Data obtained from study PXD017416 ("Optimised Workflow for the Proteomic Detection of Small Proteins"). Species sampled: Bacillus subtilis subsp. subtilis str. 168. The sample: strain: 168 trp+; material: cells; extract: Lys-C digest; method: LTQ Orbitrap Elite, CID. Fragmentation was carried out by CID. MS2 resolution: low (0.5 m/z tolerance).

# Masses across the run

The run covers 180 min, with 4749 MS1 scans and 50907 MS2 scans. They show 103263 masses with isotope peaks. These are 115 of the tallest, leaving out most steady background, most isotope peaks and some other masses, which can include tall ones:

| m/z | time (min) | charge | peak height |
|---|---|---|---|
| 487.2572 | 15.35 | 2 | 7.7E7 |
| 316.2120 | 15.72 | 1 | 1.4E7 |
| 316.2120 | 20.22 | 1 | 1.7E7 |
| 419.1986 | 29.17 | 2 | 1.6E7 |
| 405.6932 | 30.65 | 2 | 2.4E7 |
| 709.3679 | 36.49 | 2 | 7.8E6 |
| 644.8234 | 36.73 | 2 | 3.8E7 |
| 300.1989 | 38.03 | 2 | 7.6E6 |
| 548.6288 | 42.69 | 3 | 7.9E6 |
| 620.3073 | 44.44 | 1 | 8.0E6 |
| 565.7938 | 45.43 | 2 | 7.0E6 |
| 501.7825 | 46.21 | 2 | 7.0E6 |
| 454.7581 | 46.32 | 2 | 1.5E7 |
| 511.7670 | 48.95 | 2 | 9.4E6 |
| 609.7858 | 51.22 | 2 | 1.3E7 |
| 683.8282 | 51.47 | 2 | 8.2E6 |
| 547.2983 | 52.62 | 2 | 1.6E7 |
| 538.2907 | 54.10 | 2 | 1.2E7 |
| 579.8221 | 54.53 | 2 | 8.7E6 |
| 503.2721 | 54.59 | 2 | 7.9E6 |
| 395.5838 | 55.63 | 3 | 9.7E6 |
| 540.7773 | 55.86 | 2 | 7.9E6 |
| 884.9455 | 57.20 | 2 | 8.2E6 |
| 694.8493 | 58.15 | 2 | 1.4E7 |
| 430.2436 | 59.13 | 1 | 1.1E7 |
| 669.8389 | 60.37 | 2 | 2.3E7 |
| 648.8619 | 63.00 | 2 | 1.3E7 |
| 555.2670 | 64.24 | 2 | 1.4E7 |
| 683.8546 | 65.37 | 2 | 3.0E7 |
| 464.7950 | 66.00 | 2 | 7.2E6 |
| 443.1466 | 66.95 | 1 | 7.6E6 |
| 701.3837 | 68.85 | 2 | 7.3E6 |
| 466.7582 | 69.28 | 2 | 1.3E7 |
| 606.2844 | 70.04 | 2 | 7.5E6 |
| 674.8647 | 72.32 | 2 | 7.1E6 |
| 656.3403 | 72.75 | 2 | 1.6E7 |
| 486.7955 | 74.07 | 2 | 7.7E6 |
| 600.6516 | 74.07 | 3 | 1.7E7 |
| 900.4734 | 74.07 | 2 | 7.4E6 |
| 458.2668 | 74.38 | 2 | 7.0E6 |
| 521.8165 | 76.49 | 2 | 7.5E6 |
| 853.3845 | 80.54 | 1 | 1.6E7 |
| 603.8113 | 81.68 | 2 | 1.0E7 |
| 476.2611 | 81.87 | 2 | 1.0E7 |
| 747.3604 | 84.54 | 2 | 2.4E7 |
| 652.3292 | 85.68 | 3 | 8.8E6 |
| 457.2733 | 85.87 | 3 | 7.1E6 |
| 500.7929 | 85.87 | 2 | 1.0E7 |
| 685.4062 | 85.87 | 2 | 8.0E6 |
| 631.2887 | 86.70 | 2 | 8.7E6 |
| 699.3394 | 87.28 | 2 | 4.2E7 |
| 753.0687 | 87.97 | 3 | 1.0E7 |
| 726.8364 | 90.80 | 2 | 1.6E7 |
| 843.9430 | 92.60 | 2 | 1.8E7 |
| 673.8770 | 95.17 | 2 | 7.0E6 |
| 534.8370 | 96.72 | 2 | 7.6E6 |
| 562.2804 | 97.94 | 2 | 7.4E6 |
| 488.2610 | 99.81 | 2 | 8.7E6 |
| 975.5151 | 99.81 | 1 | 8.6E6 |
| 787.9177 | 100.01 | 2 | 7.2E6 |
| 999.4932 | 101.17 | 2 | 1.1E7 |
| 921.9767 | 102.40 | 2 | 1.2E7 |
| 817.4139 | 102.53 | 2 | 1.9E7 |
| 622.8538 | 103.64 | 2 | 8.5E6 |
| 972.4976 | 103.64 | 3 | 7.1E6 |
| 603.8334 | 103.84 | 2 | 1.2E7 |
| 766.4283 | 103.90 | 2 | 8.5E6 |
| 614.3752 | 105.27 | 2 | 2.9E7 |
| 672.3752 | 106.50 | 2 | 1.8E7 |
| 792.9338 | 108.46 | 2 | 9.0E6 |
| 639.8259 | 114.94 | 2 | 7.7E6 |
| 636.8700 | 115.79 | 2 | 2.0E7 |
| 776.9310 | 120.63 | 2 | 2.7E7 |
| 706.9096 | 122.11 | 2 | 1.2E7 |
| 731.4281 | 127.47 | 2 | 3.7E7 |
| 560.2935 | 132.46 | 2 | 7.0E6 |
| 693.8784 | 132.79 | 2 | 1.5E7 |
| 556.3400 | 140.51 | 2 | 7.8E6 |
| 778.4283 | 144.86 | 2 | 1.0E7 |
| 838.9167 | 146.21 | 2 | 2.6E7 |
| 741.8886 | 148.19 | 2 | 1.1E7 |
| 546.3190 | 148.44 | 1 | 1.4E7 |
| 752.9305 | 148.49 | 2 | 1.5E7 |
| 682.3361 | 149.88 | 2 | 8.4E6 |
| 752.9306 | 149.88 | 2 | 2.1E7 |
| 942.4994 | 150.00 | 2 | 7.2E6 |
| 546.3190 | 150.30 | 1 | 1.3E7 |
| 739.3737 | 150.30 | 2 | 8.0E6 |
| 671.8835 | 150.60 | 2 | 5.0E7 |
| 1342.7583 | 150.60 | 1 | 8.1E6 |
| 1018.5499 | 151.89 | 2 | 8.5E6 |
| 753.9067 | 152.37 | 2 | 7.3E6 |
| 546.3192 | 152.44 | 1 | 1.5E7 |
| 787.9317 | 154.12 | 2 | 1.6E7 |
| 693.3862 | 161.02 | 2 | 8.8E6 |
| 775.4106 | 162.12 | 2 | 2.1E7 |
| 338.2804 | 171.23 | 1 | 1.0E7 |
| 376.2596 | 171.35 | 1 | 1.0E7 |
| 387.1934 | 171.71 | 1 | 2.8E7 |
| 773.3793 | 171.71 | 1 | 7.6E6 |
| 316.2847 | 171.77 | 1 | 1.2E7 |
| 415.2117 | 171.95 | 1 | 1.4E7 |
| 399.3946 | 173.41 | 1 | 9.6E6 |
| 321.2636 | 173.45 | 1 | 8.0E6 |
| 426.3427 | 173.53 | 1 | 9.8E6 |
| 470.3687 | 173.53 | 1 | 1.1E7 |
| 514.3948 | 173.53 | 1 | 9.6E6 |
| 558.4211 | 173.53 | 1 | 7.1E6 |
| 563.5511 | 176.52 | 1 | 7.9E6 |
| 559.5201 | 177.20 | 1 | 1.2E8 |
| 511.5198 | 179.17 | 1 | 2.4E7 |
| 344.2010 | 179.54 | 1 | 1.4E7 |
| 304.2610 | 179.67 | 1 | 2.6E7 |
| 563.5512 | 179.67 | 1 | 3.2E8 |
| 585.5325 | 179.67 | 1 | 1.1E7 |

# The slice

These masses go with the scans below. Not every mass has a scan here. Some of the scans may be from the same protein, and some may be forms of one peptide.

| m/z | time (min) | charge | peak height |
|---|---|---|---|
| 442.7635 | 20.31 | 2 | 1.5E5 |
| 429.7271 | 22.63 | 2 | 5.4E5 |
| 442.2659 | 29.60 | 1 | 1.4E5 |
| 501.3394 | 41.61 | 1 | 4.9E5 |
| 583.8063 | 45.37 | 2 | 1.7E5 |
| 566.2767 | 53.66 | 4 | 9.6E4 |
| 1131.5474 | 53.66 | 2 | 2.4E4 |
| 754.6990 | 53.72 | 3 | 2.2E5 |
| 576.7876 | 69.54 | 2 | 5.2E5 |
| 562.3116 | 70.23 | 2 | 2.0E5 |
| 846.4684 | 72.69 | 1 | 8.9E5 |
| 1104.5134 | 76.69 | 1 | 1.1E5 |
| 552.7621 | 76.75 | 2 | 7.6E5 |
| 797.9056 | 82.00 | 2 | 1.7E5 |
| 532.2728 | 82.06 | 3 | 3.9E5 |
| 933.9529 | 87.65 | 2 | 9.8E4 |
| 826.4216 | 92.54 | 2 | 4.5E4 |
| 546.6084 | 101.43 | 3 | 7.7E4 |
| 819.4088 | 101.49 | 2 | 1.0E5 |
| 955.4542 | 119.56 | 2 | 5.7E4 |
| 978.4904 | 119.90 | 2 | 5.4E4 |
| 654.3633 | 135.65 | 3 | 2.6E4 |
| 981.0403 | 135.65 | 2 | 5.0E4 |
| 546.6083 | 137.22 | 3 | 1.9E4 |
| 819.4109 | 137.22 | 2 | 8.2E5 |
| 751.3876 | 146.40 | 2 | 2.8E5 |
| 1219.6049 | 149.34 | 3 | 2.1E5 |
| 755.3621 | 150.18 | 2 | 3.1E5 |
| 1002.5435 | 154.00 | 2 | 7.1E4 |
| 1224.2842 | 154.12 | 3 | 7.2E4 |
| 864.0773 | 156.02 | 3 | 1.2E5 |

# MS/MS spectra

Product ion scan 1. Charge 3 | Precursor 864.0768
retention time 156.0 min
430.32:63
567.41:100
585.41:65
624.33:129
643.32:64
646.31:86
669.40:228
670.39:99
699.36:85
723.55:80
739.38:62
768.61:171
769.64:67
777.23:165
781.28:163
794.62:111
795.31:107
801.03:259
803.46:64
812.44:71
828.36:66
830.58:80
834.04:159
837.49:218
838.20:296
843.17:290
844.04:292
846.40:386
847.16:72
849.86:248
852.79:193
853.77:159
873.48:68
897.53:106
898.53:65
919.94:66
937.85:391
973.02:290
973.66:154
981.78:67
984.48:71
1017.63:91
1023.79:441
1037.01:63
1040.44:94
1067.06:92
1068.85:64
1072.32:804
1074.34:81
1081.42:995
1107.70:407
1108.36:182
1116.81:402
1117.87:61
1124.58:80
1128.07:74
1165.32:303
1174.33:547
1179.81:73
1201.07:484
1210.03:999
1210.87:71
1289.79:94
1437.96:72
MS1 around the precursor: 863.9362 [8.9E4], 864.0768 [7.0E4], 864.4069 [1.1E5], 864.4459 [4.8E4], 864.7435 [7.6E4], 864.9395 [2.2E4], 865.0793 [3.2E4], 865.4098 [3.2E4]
First choice: [Carbamyl]-EADADTAEAIDFLEFYARQMLK
How sure: 80%
Source protein: 1-pyrroline-5-carboxylate dehydrogenase (rocA, P39634), if the peptide is right
Identified fragments: 723.55 -> y(11)++ | 781.28 -> y(12)++ | 837.49 -> y(13)++ | 937.85 -> y(15)++ | 973.02 -> y(16)++ | 1023.79 -> y(17)++ | 1081.42 -> y(18)++ | 1116.81 -> y(19)++ | 1174.33 -> y(20)++ | 1210.03 -> y(21)++ | 430.32 -> b(4) | 646.31 -> b(6) | 846.40 -> b(8) | 1107.70 -> y(19)-H2O++ | 699.36 -> b(7)-H2O

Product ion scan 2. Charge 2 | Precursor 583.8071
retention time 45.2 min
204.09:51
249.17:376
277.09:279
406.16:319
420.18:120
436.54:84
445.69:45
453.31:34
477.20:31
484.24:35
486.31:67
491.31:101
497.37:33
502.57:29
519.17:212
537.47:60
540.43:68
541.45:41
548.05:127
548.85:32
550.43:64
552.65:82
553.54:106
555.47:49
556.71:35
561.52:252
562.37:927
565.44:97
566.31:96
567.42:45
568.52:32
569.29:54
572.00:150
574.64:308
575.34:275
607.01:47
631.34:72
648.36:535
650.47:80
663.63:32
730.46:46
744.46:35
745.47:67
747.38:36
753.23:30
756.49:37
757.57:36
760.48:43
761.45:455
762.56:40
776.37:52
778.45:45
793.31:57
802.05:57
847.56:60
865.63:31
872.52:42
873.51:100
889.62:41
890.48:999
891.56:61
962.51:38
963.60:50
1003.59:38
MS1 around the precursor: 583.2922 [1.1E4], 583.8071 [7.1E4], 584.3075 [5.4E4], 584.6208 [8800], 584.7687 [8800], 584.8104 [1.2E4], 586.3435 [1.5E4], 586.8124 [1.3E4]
First choice: YIEIGK[Carbamyl]SEGK
How sure: 80%
Source protein: 1-pyrroline-5-carboxylate dehydrogenase (rocA, P39634), if the peptide is right
Identified fragments: 204.09 -> y(2) | 420.18 -> y(4) | 648.36 -> y(6) | 761.45 -> y(7) | 890.48 -> y(8) | 445.69 -> y(8)++ | 277.09 -> b(2) | 406.16 -> b(3) | 519.17 -> b(4) | 747.38 -> b(6) | 963.60 -> b(8) | 631.34 -> y(6)-NH3 | 744.46 -> y(7)-NH3 | 872.52 -> y(8)-H2O | 249.17 -> a(2) | 491.31 -> a(4) | 574.64 -> prec-H2O++ | 762.56 -> y(7) iso1 | 891.56 -> y(8) iso1

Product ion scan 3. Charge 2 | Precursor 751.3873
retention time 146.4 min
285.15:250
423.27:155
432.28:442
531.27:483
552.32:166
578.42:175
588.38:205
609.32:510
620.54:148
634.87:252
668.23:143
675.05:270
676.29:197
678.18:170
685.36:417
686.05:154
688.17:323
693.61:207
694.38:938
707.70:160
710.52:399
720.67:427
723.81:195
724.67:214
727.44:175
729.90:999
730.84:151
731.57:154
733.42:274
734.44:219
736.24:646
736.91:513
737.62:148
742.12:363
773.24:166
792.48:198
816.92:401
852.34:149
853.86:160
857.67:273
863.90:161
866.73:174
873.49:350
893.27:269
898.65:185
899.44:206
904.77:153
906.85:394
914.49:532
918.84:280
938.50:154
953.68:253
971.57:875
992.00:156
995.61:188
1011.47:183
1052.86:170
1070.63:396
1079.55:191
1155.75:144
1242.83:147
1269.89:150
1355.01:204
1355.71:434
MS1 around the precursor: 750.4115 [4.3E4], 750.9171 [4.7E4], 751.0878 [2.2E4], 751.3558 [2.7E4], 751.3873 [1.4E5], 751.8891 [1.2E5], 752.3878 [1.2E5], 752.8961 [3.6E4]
First choice: [Carbamyl]-ALGFVGGFTGEYIK
How sure: 90%
Source protein: 1-phosphofructokinase (fruK, O31714)
Identified fragments: 423.27 -> y(3) | 552.32 -> y(4) | 710.52 -> y(6) | 914.49 -> y(8) | 971.57 -> y(9) | 1070.63 -> y(10) | 694.38 -> y(13)++ | 285.15 -> b(3) | 432.28 -> b(4) | 531.27 -> b(5) | 588.38 -> b(6) | 792.48 -> b(8) | 1079.55 -> b(11) | 1355.71 -> b(13) | 609.32 -> y(5) or y(11)++ | 742.12 -> prec-H2O++

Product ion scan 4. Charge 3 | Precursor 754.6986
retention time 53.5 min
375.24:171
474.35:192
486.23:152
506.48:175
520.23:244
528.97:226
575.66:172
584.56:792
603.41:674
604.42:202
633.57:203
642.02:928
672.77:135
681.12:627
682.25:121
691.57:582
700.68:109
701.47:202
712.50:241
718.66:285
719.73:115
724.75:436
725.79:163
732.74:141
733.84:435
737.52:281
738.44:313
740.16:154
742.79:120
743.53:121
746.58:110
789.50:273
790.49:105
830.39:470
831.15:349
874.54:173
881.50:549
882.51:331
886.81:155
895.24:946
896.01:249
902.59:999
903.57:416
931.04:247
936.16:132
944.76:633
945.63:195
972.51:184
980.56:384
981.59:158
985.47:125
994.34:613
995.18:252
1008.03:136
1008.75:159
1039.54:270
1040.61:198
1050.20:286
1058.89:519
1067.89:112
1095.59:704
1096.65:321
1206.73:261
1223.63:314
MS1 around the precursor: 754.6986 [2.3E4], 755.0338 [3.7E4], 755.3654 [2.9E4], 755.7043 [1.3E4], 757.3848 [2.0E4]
First choice: C[Carbamidomethyl]SAGSRAVIHQDVYDEVVEK
How sure: 99%
Source protein: 1-pyrroline-5-carboxylate dehydrogenase (rocA, P39634)
Identified fragments: 375.24 -> y(3) | 474.35 -> y(4) | 603.41 -> y(5) | 881.50 -> y(7) | 980.56 -> y(8) | 1095.59 -> y(9) | 1223.63 -> y(10) | 681.12 -> y(11)++ | 737.52 -> y(12)++ | 972.51 -> y(17)++ | 1008.03 -> y(18)++ | 789.50 -> b(8) | 902.59 -> b(9) | 1039.54 -> b(10) | 520.23 -> b(10)++ | 584.56 -> b(11)++ | 642.02 -> b(12)++ | 691.57 -> b(13)++ | 830.39 -> b(15)++ | 895.24 -> b(16)++ | 944.76 -> b(17)++ | 994.34 -> b(18)++ | 1058.89 -> b(19)++ | 874.54 -> a(9) | 701.47 -> y(19)+++ or y(6)-NH3 | 604.42 -> y(5) iso1 | 790.49 -> b(8) iso1 | 882.51 -> y(7) iso1 | 903.57 -> b(9) iso1 | 981.59 -> y(8) iso1 | 1040.61 -> b(10) iso1 | 1096.65 -> y(9) iso1

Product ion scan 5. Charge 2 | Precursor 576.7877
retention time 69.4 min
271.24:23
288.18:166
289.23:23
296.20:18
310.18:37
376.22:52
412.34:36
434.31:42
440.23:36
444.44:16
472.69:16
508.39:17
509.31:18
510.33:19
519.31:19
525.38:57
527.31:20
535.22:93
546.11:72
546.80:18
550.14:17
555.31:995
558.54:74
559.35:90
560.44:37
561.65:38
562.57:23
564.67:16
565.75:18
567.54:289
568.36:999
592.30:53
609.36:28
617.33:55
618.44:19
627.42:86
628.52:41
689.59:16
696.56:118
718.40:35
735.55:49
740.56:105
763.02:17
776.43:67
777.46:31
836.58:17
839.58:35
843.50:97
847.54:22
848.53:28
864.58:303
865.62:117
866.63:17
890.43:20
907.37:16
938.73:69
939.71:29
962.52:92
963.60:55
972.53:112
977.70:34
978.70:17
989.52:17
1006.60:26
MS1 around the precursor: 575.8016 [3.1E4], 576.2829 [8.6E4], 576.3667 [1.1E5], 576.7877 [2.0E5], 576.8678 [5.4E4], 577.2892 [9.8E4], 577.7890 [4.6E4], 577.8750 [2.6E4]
First choice: [Carbamyl]-HEFSSYLVK
How sure: 75%
Source protein: 1-pyrroline-5-carboxylate dehydrogenase (rocA, P39634), if the peptide is right
Identified fragments: 609.36 -> y(5) | 696.56 -> y(6) | 843.50 -> y(7) | 972.53 -> y(8) | 310.18 -> b(2) | 1006.60 -> b(8) | 592.30 -> y(5)-NH3 | 776.43 -> b(6)-H2O | 567.54 -> prec-H2O++ | 777.46 -> b(6)-H2O iso1

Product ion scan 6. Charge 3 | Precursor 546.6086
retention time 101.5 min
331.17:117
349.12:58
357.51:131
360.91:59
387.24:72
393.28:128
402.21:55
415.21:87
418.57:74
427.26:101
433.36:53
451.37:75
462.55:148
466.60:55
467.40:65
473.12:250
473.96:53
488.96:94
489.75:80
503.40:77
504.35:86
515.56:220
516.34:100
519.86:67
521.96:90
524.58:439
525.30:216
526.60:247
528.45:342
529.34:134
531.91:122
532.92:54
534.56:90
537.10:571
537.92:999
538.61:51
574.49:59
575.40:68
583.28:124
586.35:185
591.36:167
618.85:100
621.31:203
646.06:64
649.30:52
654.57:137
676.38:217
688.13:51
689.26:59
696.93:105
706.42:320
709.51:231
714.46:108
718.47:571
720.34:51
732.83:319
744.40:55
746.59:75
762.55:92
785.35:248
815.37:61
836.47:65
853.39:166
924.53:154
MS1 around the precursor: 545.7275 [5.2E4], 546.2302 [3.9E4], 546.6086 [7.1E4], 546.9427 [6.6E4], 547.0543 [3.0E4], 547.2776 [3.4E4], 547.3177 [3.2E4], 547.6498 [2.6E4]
First choice: AMQAALQAFDSWK[Carbamyl]K
How sure: 85%
Source protein: 1-pyrroline-5-carboxylate dehydrogenase (rocA, P39634)
Identified fragments: 504.35 -> y(3) | 591.36 -> y(4) | 706.42 -> y(5) | 853.39 -> y(6) | 427.26 -> y(6)++ | 924.53 -> y(7) | 583.28 -> y(9)++ | 618.85 -> y(10)++ | 654.57 -> y(11)++ | 718.47 -> y(12)++ | 331.17 -> b(3) | 402.21 -> b(4) | 586.35 -> b(6) | 714.46 -> b(7) | 785.35 -> b(8) | 393.28 -> b(8)++ | 524.58 -> b(10)++ | 746.59 -> b(13)++ | 836.47 -> y(6)-NH3

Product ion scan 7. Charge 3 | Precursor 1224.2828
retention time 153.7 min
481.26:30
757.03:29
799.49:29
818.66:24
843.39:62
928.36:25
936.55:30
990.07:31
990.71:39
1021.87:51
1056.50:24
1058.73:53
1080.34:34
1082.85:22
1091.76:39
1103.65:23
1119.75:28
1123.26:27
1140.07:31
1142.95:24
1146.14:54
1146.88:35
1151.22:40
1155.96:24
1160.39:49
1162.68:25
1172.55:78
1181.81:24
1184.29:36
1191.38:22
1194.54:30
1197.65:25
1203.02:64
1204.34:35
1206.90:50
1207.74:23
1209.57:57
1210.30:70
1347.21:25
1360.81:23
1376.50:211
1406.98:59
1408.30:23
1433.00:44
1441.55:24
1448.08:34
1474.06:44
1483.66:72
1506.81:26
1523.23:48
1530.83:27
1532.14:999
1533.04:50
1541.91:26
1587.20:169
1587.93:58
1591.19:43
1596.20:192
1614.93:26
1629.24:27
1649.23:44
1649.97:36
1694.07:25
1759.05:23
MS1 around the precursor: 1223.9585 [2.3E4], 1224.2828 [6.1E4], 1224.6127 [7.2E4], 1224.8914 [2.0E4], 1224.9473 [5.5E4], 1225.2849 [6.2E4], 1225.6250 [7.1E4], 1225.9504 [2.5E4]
First choice: GYFIQPTIFADVDENARLMQEEIFGPVVAIC[Carbamidomethyl]K
How sure: 90%
Source protein: 1-pyrroline-5-carboxylate dehydrogenase (rocA, P39634)
Identified fragments: 843.39 -> y(8) | 990.71 -> y(9) | 1103.65 -> y(10) | 1209.57 -> y(21)++ | 1376.50 -> y(24)++ | 1433.00 -> y(25)++ | 1532.14 -> y(27)++ | 1596.20 -> y(28)++ | 481.26 -> b(4) | 1091.76 -> b(19)++ | 1587.20 -> y(28)-H2O++ or y(28)-NH3++

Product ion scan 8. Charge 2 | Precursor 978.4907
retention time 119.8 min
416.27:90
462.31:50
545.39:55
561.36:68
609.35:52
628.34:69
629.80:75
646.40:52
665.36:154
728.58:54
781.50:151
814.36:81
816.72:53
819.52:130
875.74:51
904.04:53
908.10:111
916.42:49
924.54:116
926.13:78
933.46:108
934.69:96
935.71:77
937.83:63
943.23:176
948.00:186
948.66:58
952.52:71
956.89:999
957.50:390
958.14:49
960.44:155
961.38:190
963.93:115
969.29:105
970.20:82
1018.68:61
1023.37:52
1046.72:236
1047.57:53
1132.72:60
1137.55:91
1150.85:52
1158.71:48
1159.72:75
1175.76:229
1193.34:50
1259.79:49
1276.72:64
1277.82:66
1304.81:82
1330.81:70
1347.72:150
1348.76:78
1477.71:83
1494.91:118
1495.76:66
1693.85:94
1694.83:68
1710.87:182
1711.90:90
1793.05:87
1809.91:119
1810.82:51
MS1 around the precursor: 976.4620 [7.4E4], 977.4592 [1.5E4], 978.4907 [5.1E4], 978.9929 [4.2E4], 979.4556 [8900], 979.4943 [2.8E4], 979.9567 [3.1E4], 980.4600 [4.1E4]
First choice: [Carbamyl]-TFLREENLETAFSEVK
How sure: 80%
Source protein: 1-phosphofructokinase (fruK, O31714), if the peptide is right
Identified fragments: 462.31 -> y(4) | 609.35 -> y(5) | 781.50 -> y(7) | 1137.55 -> y(10) | 561.36 -> b(4) | 819.52 -> b(6) | 933.46 -> b(7) | 1046.72 -> b(8) | 1175.76 -> b(9) | 1276.72 -> b(10) | 1347.72 -> b(11) | 1494.91 -> b(12) | 1710.87 -> b(14) | 1809.91 -> b(15) | 916.42 -> b(7)-NH3 | 1158.71 -> b(9)-NH3 | 1259.79 -> b(10)-NH3 | 1330.81 -> b(11)-NH3 | 1477.71 -> b(12)-NH3 | 1693.85 -> b(14)-NH3 | 1793.05 -> b(15)-NH3 | 1018.68 -> a(8) | 1047.57 -> b(8) iso1 | 1348.76 -> b(11) iso1 | 1495.76 -> b(12) iso1 | 1694.83 -> b(14)-NH3 iso1 | 1711.90 -> b(14) iso1 | 1810.82 -> b(15) iso1

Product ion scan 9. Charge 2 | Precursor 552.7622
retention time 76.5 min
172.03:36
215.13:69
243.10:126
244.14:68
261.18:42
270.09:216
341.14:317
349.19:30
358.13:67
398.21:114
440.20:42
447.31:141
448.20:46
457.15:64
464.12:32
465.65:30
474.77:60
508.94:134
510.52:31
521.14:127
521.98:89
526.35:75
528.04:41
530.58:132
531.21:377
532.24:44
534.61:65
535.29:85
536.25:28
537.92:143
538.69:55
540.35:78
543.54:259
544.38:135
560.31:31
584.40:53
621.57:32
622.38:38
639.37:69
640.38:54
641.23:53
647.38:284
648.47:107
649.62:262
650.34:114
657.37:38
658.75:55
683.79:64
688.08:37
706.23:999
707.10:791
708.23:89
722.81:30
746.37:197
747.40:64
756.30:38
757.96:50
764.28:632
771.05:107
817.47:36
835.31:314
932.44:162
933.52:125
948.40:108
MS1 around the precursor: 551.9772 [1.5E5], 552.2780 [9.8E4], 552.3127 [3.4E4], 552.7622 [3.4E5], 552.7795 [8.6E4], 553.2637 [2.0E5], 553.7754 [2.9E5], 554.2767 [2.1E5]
First choice: [Carbamyl]-LLAGGEGDDSK
How sure: 85%
Source protein: 1-pyrroline-5-carboxylate dehydrogenase (rocA, P39634)
Identified fragments: 349.19 -> y(3) | 464.12 -> y(4) | 521.14 -> y(5) | 261.18 -> y(5)++ | 650.34 -> y(6) | 764.28 -> y(8) | 835.31 -> y(9) | 948.40 -> y(10) | 474.77 -> y(10)++ | 270.09 -> b(2) | 341.14 -> b(3) | 398.21 -> b(4) | 584.40 -> b(6) | 756.30 -> b(8) | 543.54 -> prec-H2O++

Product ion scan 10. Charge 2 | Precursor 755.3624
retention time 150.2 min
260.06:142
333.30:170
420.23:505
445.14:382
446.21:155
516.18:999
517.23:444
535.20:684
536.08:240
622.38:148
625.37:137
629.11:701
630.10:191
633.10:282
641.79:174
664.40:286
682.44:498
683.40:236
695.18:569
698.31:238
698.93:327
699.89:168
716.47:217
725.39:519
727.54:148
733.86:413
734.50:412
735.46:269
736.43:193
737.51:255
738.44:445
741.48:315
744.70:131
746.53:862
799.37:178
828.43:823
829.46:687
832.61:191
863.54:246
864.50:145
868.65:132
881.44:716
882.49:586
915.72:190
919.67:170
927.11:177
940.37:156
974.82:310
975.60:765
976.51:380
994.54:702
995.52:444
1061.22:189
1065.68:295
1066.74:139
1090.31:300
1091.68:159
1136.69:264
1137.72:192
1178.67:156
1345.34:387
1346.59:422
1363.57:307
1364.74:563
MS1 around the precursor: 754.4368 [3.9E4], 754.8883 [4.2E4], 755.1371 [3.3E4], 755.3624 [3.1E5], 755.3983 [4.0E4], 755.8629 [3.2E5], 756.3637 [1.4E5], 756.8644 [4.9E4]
First choice: [Carbamyl]-AMQAALQAFDSWK
How sure: 90%
Source protein: 1-pyrroline-5-carboxylate dehydrogenase (rocA, P39634)
Identified fragments: 333.30 -> y(2) | 420.23 -> y(3) | 535.20 -> y(4) | 682.44 -> y(5) | 881.44 -> y(7) | 994.54 -> y(8) | 1065.68 -> y(9) | 1136.69 -> y(10) | 633.10 -> y(11)++ | 698.31 -> y(12)++ | 445.14 -> b(4) | 516.18 -> b(5) | 828.43 -> b(8) | 975.60 -> b(9) | 1363.57 -> b(12) | 664.40 -> y(5)-H2O | 746.53 -> prec-H2O++ | 446.21 -> b(4) iso1 | 517.23 -> b(5) iso1 | 536.08 -> y(4) iso1 | 683.40 -> y(5) iso1 | 976.51 -> b(9) iso1 | 995.52 -> y(8) iso1 | 1066.74 -> y(9) iso1 | 1137.72 -> y(10) iso1

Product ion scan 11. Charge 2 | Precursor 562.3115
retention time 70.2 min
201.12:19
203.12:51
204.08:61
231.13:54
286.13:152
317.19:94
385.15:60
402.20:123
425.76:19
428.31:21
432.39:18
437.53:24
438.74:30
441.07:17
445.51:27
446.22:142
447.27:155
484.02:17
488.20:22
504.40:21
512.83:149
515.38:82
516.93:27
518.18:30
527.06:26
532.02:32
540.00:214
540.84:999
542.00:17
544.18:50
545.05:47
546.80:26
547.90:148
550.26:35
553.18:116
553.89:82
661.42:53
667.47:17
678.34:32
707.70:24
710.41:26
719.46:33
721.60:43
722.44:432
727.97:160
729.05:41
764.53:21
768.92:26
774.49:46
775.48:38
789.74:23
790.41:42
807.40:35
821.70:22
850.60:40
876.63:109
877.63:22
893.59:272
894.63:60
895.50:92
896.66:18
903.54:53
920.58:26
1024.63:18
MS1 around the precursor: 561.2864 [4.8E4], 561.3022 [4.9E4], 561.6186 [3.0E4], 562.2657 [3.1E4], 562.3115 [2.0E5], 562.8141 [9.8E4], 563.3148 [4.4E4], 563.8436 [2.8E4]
First choice: VMK[Carbamyl]YIEIGK
How sure: 90%
Source protein: 1-pyrroline-5-carboxylate dehydrogenase (rocA, P39634)
Identified fragments: 204.08 -> y(2) | 317.19 -> y(3) | 446.22 -> y(4) | 722.44 -> y(6) | 893.59 -> y(7) | 447.27 -> y(7)++ | 512.83 -> y(8)++ | 231.13 -> b(2) | 402.20 -> b(3) | 678.34 -> b(5) | 807.40 -> b(6) | 920.58 -> b(7) | 428.31 -> y(4)-H2O | 385.15 -> b(3)-NH3 | 661.42 -> b(5)-NH3 | 790.41 -> b(6)-NH3 | 903.54 -> b(7)-NH3 | 203.12 -> a(2) | 553.18 -> prec-H2O++ | 894.63 -> y(7) iso1

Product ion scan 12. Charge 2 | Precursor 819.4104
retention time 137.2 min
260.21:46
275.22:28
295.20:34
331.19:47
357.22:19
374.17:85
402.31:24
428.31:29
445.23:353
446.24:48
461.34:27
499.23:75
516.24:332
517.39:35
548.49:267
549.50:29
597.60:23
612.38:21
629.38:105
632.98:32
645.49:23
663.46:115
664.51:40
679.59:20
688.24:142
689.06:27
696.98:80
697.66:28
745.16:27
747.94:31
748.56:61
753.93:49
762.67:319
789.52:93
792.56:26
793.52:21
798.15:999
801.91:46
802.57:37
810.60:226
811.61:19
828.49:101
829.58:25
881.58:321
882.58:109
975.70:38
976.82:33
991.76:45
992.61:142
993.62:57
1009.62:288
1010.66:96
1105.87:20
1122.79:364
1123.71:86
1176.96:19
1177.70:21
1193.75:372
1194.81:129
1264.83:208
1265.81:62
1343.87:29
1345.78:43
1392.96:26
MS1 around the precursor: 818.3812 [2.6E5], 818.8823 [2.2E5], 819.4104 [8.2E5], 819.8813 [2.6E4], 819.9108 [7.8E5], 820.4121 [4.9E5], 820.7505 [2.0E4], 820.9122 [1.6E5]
Relative to scan 10, the neutral mass is about 128.10 Da heavier. The peaks in common include scan 10's b(4), b(5), b(8) and b(9). Shifted by that mass: that scan's y(2) to 461.34 (y(3) here), y(3) to 548.49 (y(4) here), y(4) to 663.46 (y(5) here), y(7) to 1009.62 (y(8) here), y(8) to 1122.79 (y(9) here).
First choice: [Carbamyl]-AMQAALQAFDSWKK
How sure: 85%
Source protein: 1-pyrroline-5-carboxylate dehydrogenase (rocA, P39634)
Identified fragments: 275.22 -> y(2) | 461.34 -> y(3) | 548.49 -> y(4) | 663.46 -> y(5) | 881.58 -> y(7) | 1009.62 -> y(8) | 1122.79 -> y(9) | 1193.75 -> y(10) | 597.60 -> y(10)++ | 1264.83 -> y(11) | 632.98 -> y(11)++ | 1392.96 -> y(12) | 696.98 -> y(12)++ | 762.67 -> y(13)++ | 374.17 -> b(3) | 445.23 -> b(4) | 516.24 -> b(5) | 629.38 -> b(6) | 828.49 -> b(8) | 975.70 -> b(9) | 1177.70 -> b(11) | 645.49 -> y(5)-H2O | 792.56 -> y(6)-H2O | 991.76 -> y(8)-H2O | 992.61 -> y(8)-NH3 | 688.24 -> y(12)-H2O++ | 357.22 -> b(3)-NH3 | 428.31 -> b(4)-NH3 | 499.23 -> b(5)-NH3 | 612.38 -> b(6)-NH3 | 1345.78 -> b(12)-H2O | 446.24 -> b(4) iso1 | 517.39 -> b(5) iso1 | 549.50 -> y(4) iso1 | 664.51 -> y(5) iso1 | 829.58 -> b(8) iso1 | 882.58 -> y(7) iso1 | 993.62 -> y(8)-NH3 iso1 | 1010.66 -> y(8) iso1 | 1123.71 -> y(9) iso1 | 1194.81 -> y(10) iso1 | 1265.81 -> y(11) iso1

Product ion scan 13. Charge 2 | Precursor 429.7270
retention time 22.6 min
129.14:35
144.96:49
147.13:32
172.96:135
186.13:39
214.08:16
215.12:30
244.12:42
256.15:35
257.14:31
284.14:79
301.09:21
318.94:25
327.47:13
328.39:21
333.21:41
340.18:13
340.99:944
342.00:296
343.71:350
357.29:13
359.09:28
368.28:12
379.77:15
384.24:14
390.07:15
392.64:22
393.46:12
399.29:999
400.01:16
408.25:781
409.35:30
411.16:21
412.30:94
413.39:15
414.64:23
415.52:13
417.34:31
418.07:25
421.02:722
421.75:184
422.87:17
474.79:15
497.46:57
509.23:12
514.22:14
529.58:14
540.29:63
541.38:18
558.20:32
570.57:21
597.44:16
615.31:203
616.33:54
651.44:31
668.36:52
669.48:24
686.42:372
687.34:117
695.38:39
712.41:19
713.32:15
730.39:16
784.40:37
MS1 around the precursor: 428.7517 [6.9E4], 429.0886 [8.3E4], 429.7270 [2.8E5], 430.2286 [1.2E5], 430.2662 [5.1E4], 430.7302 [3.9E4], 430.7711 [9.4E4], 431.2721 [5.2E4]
First choice: [Carbamyl]-EAGKPWK
How sure: 90%
Source protein: 1-pyrroline-5-carboxylate dehydrogenase (rocA, P39634)
Identified fragments: 147.13 -> y(1) | 333.21 -> y(2) | 615.31 -> y(5) | 686.42 -> y(6) | 343.71 -> y(6)++ | 172.96 -> b(1) | 244.12 -> b(2) | 301.09 -> b(3) | 129.14 -> y(1)-H2O | 412.30 -> y(3)-H2O | 668.36 -> y(6)-H2O | 411.16 -> b(4)-H2O | 695.38 -> b(6)-NH3 | 421.02 -> prec-H2O++ | 413.39 -> y(3)-H2O iso1 | 616.33 -> y(5) iso1 | 687.34 -> y(6) iso1

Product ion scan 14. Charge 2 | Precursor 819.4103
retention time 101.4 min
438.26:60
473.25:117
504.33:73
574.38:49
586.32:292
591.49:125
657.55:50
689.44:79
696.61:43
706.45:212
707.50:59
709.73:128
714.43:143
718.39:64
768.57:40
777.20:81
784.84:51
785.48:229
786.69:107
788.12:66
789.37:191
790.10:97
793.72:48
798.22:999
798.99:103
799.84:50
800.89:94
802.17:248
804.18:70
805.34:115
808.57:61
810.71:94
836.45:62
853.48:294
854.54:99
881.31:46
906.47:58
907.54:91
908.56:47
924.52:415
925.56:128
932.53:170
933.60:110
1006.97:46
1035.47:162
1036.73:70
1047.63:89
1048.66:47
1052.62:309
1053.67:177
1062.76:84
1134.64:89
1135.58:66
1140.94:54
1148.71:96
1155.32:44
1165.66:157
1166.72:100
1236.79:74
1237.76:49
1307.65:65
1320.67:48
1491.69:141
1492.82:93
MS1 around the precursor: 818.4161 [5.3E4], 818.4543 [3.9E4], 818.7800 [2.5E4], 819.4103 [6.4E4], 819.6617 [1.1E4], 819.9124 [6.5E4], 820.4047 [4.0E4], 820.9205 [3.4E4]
Same neutral mass as scan 6, at another charge and at about the same time. Shared peaks include that scan's b(7), b(8), y(3), y(4), y(5), y(6), y(7) and y(12)++.
First choice: AMQAALQAFDSWK[Carbamyl]K
How sure: 90%
Source protein: 1-pyrroline-5-carboxylate dehydrogenase (rocA, P39634)
Identified fragments: 504.33 -> y(3) | 591.49 -> y(4) | 706.45 -> y(5) | 853.48 -> y(6) | 924.52 -> y(7) | 1052.62 -> y(8) | 1165.66 -> y(9) | 1236.79 -> y(10) | 1307.65 -> y(11) | 718.39 -> y(12)++ | 473.25 -> b(5) | 586.32 -> b(6) | 714.43 -> b(7) | 785.48 -> b(8) | 932.53 -> b(9) | 1047.63 -> b(10) | 1134.64 -> b(11) | 1320.67 -> b(12) | 1491.69 -> b(13) | 689.44 -> y(5)-NH3 | 836.45 -> y(6)-NH3 | 906.47 -> y(7)-H2O | 907.54 -> y(7)-NH3 | 1035.47 -> y(8)-NH3 | 1148.71 -> y(9)-NH3 | 768.57 -> b(8)-NH3 | 810.71 -> prec-H2O++ | 707.50 -> y(5) iso1 | 854.54 -> y(6) iso1 | 908.56 -> y(7)-NH3 iso1 | 925.56 -> y(7) iso1 | 933.60 -> b(9) iso1 | 1048.66 -> b(10) iso1 | 1053.67 -> y(8) iso1 | 1135.58 -> b(11) iso1 | 1166.72 -> y(9) iso1 | 1237.76 -> y(10) iso1 | 1492.82 -> b(13) iso1

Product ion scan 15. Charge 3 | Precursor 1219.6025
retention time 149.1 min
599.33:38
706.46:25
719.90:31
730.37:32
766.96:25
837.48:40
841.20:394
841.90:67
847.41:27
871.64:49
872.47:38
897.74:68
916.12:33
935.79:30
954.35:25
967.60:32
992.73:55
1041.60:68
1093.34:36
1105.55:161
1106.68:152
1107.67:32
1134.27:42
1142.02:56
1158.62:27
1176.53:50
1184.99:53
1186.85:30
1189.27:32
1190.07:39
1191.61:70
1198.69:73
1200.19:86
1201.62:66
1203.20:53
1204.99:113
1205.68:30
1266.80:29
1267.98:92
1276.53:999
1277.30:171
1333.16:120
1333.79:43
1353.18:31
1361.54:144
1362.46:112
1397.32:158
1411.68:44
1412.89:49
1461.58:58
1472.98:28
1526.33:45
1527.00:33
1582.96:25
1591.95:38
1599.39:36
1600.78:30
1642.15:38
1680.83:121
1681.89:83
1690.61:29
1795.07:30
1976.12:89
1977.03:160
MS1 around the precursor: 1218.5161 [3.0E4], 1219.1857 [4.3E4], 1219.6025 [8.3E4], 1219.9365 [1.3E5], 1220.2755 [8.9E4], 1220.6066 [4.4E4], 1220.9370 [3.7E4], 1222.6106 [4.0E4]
First choice: FVEVMEEAGLPN[Deamidated]GVLNYIPGDGAEIGDFLVEHPK
How sure: 60%
Runners-up: FVEVMEEAGLPNGVLN[Deamidated]YIPGDGAEIGDFLVEHPK (20%)
Source protein: 1-pyrroline-5-carboxylate dehydrogenase (rocA, P39634)
Identified fragments, assuming the first: 1041.60 -> y(9) | 1411.68 -> y(13) | 706.46 -> y(13)++ | 1680.83 -> y(16) | 841.20 -> y(16)++ | 897.74 -> y(17)++ | 1276.53 -> y(24)++ | 1333.16 -> y(25)++ | 1361.54 -> y(26)++ | 1397.32 -> y(27)++ | 1526.33 -> y(29)++ | 1591.95 -> y(30)++ | 1105.55 -> b(10) | 1977.03 -> b(18) | 967.60 -> y(8)-NH3 | 1582.96 -> y(30)-H2O++ | 1681.89 -> y(16) iso1

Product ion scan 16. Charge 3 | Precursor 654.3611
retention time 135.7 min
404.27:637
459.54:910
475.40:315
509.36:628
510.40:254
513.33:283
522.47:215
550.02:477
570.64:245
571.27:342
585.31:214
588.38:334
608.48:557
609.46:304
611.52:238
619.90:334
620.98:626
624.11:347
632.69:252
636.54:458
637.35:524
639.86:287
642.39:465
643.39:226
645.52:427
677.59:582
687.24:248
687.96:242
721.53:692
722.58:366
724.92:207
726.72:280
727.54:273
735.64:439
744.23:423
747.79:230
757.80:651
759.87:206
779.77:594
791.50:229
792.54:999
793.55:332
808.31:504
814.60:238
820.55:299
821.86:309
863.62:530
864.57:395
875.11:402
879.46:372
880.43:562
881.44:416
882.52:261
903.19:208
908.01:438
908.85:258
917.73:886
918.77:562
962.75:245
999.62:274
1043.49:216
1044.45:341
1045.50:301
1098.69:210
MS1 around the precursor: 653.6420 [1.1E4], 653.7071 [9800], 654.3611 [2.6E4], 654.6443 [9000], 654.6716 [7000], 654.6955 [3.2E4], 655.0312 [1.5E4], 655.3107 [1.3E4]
First choice: LVNSVGAGDSVVAGFLAGISK
How sure: 99%
Source protein: 1-phosphofructokinase (fruK, O31714)
Identified fragments: 404.27 -> y(4) | 475.40 -> y(5) | 588.38 -> y(6) | 735.64 -> y(7) | 792.54 -> y(8) | 863.62 -> y(9) | 962.75 -> y(10) | 632.69 -> y(13)++ | 724.92 -> y(16)++ | 875.11 -> y(19)++ | 513.33 -> b(5) | 999.62 -> b(11) | 1098.69 -> b(12) | 550.02 -> b(12)++ | 585.31 -> b(13)++ | 744.23 -> b(16)++ | 779.77 -> b(17)++ | 808.31 -> b(18)++ | 908.01 -> b(20)++ | 522.47 -> y(11)-H2O++ | 793.55 -> y(8) iso1

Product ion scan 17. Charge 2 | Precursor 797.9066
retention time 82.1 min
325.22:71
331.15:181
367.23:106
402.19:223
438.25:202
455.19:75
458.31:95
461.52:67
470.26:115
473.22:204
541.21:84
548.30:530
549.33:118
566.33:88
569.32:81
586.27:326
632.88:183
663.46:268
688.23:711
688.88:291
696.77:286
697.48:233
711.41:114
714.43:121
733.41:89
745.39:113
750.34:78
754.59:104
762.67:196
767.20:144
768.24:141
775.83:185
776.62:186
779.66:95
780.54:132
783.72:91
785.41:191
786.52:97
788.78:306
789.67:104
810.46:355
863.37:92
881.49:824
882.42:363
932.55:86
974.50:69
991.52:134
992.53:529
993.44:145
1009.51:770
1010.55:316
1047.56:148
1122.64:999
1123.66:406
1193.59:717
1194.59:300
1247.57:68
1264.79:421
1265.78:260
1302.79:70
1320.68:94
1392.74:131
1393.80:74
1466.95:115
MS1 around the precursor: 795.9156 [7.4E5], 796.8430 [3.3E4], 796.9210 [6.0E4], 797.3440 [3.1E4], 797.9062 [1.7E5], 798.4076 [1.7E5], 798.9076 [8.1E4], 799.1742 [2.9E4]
Against scan 6, this peptide measures about 43.01 Da lighter. Shared peaks include scan 6's b(3), b(4), b(6), b(7) and b(8). Moved by the same mass, divided by the ion's charge: that scan's y(4) to 548.30, y(5) to 663.46, y(6) to 810.46, y(7) to 881.49, y(11)++ to 632.88.
First choice: AMQAALQAFDSWKK
How sure: 99%
Source protein: 1-pyrroline-5-carboxylate dehydrogenase (rocA, P39634)
Identified fragments: 548.30 -> y(4) | 663.46 -> y(5) | 810.46 -> y(6) | 881.49 -> y(7) | 1009.51 -> y(8) | 1122.64 -> y(9) | 1193.59 -> y(10) | 1264.79 -> y(11) | 632.88 -> y(11)++ | 1392.74 -> y(12) | 762.67 -> y(13)++ | 331.15 -> b(3) | 402.19 -> b(4) | 473.22 -> b(5) | 586.27 -> b(6) | 714.43 -> b(7) | 785.41 -> b(8) | 932.55 -> b(9) | 1047.56 -> b(10) | 1320.68 -> b(12) | 991.52 -> y(8)-H2O | 992.53 -> y(8)-NH3 | 1247.57 -> y(11)-NH3 | 455.19 -> b(5)-H2O | 569.32 -> b(6)-NH3 | 1302.79 -> b(12)-H2O | 788.78 -> prec-H2O++ | 549.33 -> y(4) iso1 | 786.52 -> b(8) iso1 | 882.42 -> y(7) iso1 | 993.44 -> y(8)-NH3 iso1 | 1010.55 -> y(8) iso1 | 1123.66 -> y(9) iso1 | 1194.59 -> y(10) iso1 | 1265.78 -> y(11) iso1 | 1393.80 -> y(12) iso1

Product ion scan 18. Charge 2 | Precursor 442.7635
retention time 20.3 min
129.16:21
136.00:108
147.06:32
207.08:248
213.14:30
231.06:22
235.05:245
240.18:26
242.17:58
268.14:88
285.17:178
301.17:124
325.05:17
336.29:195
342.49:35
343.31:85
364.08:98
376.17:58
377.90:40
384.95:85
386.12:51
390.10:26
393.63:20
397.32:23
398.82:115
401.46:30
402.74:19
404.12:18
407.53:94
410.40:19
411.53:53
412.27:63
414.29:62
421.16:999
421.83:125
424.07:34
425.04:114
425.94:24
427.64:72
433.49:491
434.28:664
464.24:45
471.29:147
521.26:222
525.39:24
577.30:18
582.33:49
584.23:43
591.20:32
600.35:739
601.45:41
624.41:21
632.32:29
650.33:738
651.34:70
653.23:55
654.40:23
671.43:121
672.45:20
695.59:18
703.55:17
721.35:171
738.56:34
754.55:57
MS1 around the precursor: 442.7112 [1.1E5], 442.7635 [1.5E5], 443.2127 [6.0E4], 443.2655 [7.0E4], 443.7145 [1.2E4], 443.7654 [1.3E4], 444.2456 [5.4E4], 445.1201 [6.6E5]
First choice: LK[Carbamyl]EGAPVK
How sure: 75%
Runners-up: [Carbamyl]-LKEGAPVK (15%)
Source protein: 1-pyrroline-5-carboxylate dehydrogenase (rocA, P39634)
Identified fragments, assuming the first: 147.06 -> y(1) | 343.31 -> y(3) | 600.35 -> y(6) | 301.17 -> y(6)++ | 285.17 -> b(2) | 738.56 -> b(7) | 129.16 -> y(1)-H2O | 582.33 -> y(6)-H2O | 268.14 -> b(2)-NH3 | 721.35 -> b(7)-NH3 | 471.29 -> y(5) or b(4) | 433.49 -> prec-H2O++ | 601.45 -> y(6) iso1

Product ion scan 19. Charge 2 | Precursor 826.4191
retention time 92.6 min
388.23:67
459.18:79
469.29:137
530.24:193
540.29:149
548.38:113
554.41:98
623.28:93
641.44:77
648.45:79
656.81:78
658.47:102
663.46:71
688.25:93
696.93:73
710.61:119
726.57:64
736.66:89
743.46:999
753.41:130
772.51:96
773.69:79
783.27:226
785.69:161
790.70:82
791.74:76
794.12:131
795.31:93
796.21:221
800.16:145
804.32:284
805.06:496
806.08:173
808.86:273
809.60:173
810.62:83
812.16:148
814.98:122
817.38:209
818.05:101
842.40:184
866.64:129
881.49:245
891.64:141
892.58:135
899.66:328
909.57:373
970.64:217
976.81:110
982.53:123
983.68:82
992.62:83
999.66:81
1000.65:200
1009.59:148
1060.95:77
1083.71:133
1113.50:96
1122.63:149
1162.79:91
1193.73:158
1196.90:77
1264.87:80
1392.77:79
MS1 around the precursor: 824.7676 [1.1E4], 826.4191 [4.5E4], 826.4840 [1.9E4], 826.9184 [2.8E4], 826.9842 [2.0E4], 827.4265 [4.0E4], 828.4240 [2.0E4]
Relative to scan 17, the neutral mass is about 57.02 Da heavier. The peaks in common include that scan's y(4), y(5), y(7), y(8), y(9), y(10) and y(12). Moved by the same mass: that scan's b(3) to 388.23, b(4) to 459.18, b(5) to 530.24, b(8) to 842.40.
First choice: [Carbamidomethyl]-AMQAALQAFDSWKK
How sure: 65%
Runners-up: AM[Carbamidomethyl]QAALQAFDSWKK (10%)
Source protein: 1-pyrroline-5-carboxylate dehydrogenase (rocA, P39634), if the peptide is right
Identified fragments, assuming the first: 548.38 -> y(4) | 663.46 -> y(5) | 881.49 -> y(7) | 1009.59 -> y(8) | 1122.63 -> y(9) | 1193.73 -> y(10) | 1392.77 -> y(12) | 696.93 -> y(12)++ | 388.23 -> b(3) | 459.18 -> b(4) | 530.24 -> b(5) | 842.40 -> b(8) | 743.46 -> a(7) | 817.38 -> prec-H2O++

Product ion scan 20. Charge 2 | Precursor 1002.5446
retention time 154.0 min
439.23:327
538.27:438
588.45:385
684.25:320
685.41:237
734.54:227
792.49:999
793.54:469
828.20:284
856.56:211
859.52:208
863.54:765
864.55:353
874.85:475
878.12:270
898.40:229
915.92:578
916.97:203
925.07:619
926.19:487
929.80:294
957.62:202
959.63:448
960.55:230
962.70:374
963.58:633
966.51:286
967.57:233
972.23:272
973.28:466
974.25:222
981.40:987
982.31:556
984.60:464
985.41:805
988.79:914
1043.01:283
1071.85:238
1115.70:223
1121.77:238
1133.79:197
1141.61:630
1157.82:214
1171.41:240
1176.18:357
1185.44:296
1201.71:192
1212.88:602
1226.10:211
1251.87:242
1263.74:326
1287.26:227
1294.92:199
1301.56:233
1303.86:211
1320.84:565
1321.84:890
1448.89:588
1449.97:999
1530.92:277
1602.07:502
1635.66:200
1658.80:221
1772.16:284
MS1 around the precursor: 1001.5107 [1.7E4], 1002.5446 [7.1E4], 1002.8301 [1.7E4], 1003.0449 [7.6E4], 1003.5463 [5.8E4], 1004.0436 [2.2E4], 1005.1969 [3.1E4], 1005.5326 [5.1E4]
First choice: [Carbamyl]-LVNSVGAGDSVVAGFLAGISK
How sure: 35%
Source protein: 1-phosphofructokinase (fruK, O31714), if the peptide is right
Identified fragments: 588.45 -> y(6) | 792.49 -> y(8) | 863.54 -> y(9) | 962.70 -> y(10) | 1263.74 -> y(13) | 1320.84 -> y(14) | 1448.89 -> y(16) | 856.56 -> b(9) | 1141.61 -> b(12) | 1303.86 -> y(14)-NH3 | 1530.92 -> y(17)-NH3 | 439.23 -> b(4)-H2O | 793.54 -> y(8) iso1 | 864.55 -> y(9) iso1

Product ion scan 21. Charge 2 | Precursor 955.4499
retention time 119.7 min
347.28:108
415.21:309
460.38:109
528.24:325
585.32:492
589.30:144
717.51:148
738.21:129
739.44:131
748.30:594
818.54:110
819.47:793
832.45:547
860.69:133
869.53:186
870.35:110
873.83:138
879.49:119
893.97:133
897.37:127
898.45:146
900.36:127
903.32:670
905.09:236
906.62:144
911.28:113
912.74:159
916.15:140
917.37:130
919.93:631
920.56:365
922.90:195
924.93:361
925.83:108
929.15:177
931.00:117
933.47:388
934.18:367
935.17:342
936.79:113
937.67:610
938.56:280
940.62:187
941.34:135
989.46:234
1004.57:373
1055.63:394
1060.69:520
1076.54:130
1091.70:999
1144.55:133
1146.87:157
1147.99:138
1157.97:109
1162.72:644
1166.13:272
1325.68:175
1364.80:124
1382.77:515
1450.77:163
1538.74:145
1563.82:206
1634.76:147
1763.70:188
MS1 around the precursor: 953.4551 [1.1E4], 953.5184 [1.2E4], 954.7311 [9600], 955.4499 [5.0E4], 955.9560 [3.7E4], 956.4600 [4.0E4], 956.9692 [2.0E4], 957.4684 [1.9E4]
First choice: [Carbamyl]-EEIIGYASTADQELAEK
How sure: 90%
Source protein: 1-pyrroline-5-carboxylate dehydrogenase (rocA, P39634)
Identified fragments: 347.28 -> y(3) | 460.38 -> y(4) | 589.30 -> y(5) | 717.51 -> y(6) | 832.45 -> y(7) | 903.32 -> y(8) | 1004.57 -> y(9) | 1091.70 -> y(10) | 1162.72 -> y(11) | 1325.68 -> y(12) | 1382.77 -> y(13) | 869.53 -> y(16)++ | 415.21 -> b(3) | 528.24 -> b(4) | 585.32 -> b(5) | 748.30 -> b(6) | 819.47 -> b(7) | 906.62 -> b(8) | 1450.77 -> b(13) | 1563.82 -> b(14) | 1634.76 -> b(15) | 1763.70 -> b(16) | 1144.55 -> y(11)-H2O | 860.69 -> y(16)-H2O++ | 989.46 -> b(9)-H2O

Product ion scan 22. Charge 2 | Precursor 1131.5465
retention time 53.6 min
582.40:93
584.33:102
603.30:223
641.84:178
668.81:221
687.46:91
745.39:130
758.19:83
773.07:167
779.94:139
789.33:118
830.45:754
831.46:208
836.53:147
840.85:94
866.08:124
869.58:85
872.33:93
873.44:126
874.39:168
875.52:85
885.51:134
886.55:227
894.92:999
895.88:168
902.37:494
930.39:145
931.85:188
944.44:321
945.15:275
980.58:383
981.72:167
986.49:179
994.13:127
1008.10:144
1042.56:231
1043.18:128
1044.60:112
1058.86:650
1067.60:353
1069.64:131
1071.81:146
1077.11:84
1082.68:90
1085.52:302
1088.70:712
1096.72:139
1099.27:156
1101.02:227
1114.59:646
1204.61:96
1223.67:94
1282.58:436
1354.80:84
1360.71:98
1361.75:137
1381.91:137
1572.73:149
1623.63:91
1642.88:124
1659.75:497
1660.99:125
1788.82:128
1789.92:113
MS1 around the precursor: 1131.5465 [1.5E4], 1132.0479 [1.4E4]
The same neutral mass as scan 4, at another charge and at about the same time. Shared peaks include that scan's b(12)++, b(15)++, b(16)++, b(18)++, y(5), y(8), y(10) and y(18)++.
First choice: C[Carbamidomethyl]SAGSRAVIHQDVYDEVVEK
How sure: 99%
Source protein: 1-pyrroline-5-carboxylate dehydrogenase (rocA, P39634)
Identified fragments: 603.30 -> y(5) | 980.58 -> y(8) | 1223.67 -> y(10) | 1360.71 -> y(11) | 1572.73 -> y(13) | 1008.10 -> y(18)++ | 789.33 -> b(8) | 902.37 -> b(9) | 584.33 -> b(11)++ | 1282.58 -> b(12) | 641.84 -> b(12)++ | 1659.75 -> b(15) | 830.45 -> b(15)++ | 1788.82 -> b(16) | 894.92 -> b(16)++ | 994.13 -> b(18)++ | 874.39 -> a(9) | 944.44 -> y(16)++ or b(17)++ | 981.72 -> y(8) iso1 | 1789.92 -> b(16) iso1

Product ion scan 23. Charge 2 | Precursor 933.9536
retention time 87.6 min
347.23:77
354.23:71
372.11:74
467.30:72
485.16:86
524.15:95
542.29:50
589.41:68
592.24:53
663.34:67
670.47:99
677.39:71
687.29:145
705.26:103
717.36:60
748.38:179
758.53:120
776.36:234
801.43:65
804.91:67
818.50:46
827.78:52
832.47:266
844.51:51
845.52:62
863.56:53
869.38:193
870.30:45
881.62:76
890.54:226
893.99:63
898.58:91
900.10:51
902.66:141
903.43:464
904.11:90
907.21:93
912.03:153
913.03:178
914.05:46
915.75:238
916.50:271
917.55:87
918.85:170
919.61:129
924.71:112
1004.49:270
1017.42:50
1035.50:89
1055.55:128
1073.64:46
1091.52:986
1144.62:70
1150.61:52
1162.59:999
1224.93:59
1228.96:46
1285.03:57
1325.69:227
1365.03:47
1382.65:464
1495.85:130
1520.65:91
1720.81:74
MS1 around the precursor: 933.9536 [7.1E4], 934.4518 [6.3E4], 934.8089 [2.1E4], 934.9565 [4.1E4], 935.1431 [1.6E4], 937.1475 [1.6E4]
Relative to scan 21, this peptide measures about 42.99 Da lighter. Shared peaks include scan 21's y(7), y(8), y(9), y(10), y(11), y(12), y(13) and y(16)++. Shifted by that mass: scan 21's b(3) to 372.11, b(4) to 485.16, b(5) to 542.29, b(6) to 705.26, b(7) to 776.36.
First choice: EEIIGYASTADQELAEK
How sure: 99%
Source protein: 1-pyrroline-5-carboxylate dehydrogenase (rocA, P39634)
Identified fragments: 347.23 -> y(3) | 589.41 -> y(5) | 717.36 -> y(6) | 832.47 -> y(7) | 903.43 -> y(8) | 1004.49 -> y(9) | 1091.52 -> y(10) | 1162.59 -> y(11) | 1325.69 -> y(12) | 663.34 -> y(12)++ | 1382.65 -> y(13) | 1495.85 -> y(14) | 804.91 -> y(15)++ | 869.38 -> y(16)++ | 372.11 -> b(3) | 485.16 -> b(4) | 542.29 -> b(5) | 705.26 -> b(6) | 776.36 -> b(7) | 863.56 -> b(8) | 1035.50 -> b(10) | 1150.61 -> b(11) | 1520.65 -> b(14) | 1073.64 -> y(10)-H2O | 1144.62 -> y(11)-H2O | 354.23 -> b(3)-H2O | 467.30 -> b(4)-H2O | 524.15 -> b(5)-H2O | 687.29 -> b(6)-H2O | 845.52 -> b(8)-H2O | 1017.42 -> b(10)-H2O | 677.39 -> a(6) | 748.38 -> a(7) or y(14)++ | 924.71 -> prec-H2O++

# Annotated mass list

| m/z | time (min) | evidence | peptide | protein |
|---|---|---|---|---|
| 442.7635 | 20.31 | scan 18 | LK[Carbamyl]EGAPVK (site uncertain) | rocA |
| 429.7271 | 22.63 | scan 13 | [Carbamyl]-EAGKPWK | rocA |
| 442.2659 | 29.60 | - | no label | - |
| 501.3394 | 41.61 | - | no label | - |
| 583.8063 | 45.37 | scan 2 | YIEIGK[Carbamyl]SEGK (uncertain) | rocA, if the peptide is right |
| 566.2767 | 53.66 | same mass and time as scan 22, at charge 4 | C[Carbamidomethyl]SAGSRAVIHQDVYDEVVEK | rocA |
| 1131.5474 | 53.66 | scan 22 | C[Carbamidomethyl]SAGSRAVIHQDVYDEVVEK | rocA |
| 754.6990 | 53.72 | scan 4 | C[Carbamidomethyl]SAGSRAVIHQDVYDEVVEK | rocA |
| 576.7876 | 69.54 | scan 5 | [Carbamyl]-HEFSSYLVK (uncertain) | rocA, if the peptide is right |
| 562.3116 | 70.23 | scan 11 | VMK[Carbamyl]YIEIGK | rocA |
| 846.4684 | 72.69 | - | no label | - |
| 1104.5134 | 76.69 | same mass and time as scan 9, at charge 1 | [Carbamyl]-LLAGGEGDDSK | rocA |
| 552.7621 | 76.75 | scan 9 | [Carbamyl]-LLAGGEGDDSK | rocA |
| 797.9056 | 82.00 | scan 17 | AMQAALQAFDSWKK | rocA |
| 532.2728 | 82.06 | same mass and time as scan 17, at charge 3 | AMQAALQAFDSWKK | rocA |
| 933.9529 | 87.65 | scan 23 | EEIIGYASTADQELAEK | rocA |
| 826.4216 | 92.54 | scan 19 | [Carbamidomethyl]-AMQAALQAFDSWKK (uncertain) | rocA, if the peptide is right |
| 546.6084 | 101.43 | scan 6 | AMQAALQAFDSWK[Carbamyl]K | rocA |
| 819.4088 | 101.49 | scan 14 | AMQAALQAFDSWK[Carbamyl]K | rocA |
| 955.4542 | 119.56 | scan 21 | [Carbamyl]-EEIIGYASTADQELAEK | rocA |
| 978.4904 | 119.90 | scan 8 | [Carbamyl]-TFLREENLETAFSEVK (uncertain) | fruK, if the peptide is right |
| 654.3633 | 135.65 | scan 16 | LVNSVGAGDSVVAGFLAGISK | fruK |
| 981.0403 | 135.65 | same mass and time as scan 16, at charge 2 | LVNSVGAGDSVVAGFLAGISK | fruK |
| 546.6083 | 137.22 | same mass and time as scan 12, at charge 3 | [Carbamyl]-AMQAALQAFDSWKK | rocA |
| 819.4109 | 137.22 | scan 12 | [Carbamyl]-AMQAALQAFDSWKK | rocA |
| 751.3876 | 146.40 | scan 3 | [Carbamyl]-ALGFVGGFTGEYIK | fruK |
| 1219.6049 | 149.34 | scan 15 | FVEVMEEAGLPN[Deamidated]GVLNYIPGDGAEIGDFLVEHPK (site uncertain) | rocA |
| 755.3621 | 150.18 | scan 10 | [Carbamyl]-AMQAALQAFDSWK | rocA |
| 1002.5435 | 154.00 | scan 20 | [Carbamyl]-LVNSVGAGDSVVAGFLAGISK (only a guess) | fruK, if the peptide is right |
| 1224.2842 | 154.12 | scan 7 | GYFIQPTIFADVDENARLMQEEIFGPVVAIC[Carbamidomethyl]K | rocA |
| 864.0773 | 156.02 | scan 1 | [Carbamyl]-EADADTAEAIDFLEFYARQMLK (uncertain) | rocA, if the peptide is right |

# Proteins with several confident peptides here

- Scans 3 and 16: 2 peptides of 1-phosphofructokinase (fruK, O31714). These scans cover residues 55-68 and 241-261 of its 303 residues. Scans 8 and 20 may belong here too.
- Scans 4, 6, 7, 9, 10, 11, 12, 13, 14, 15, 17, 18, 21, 22 and 23: 10 peptides of 1-pyrroline-5-carboxylate dehydrogenase (rocA, P39634). These scans cover residues 61-91, 122-128, 151-158, 217-250, 320-339, 371-379 and 384-426 of its 515 residues. Scans 1, 2, 5 and 19 may belong here too.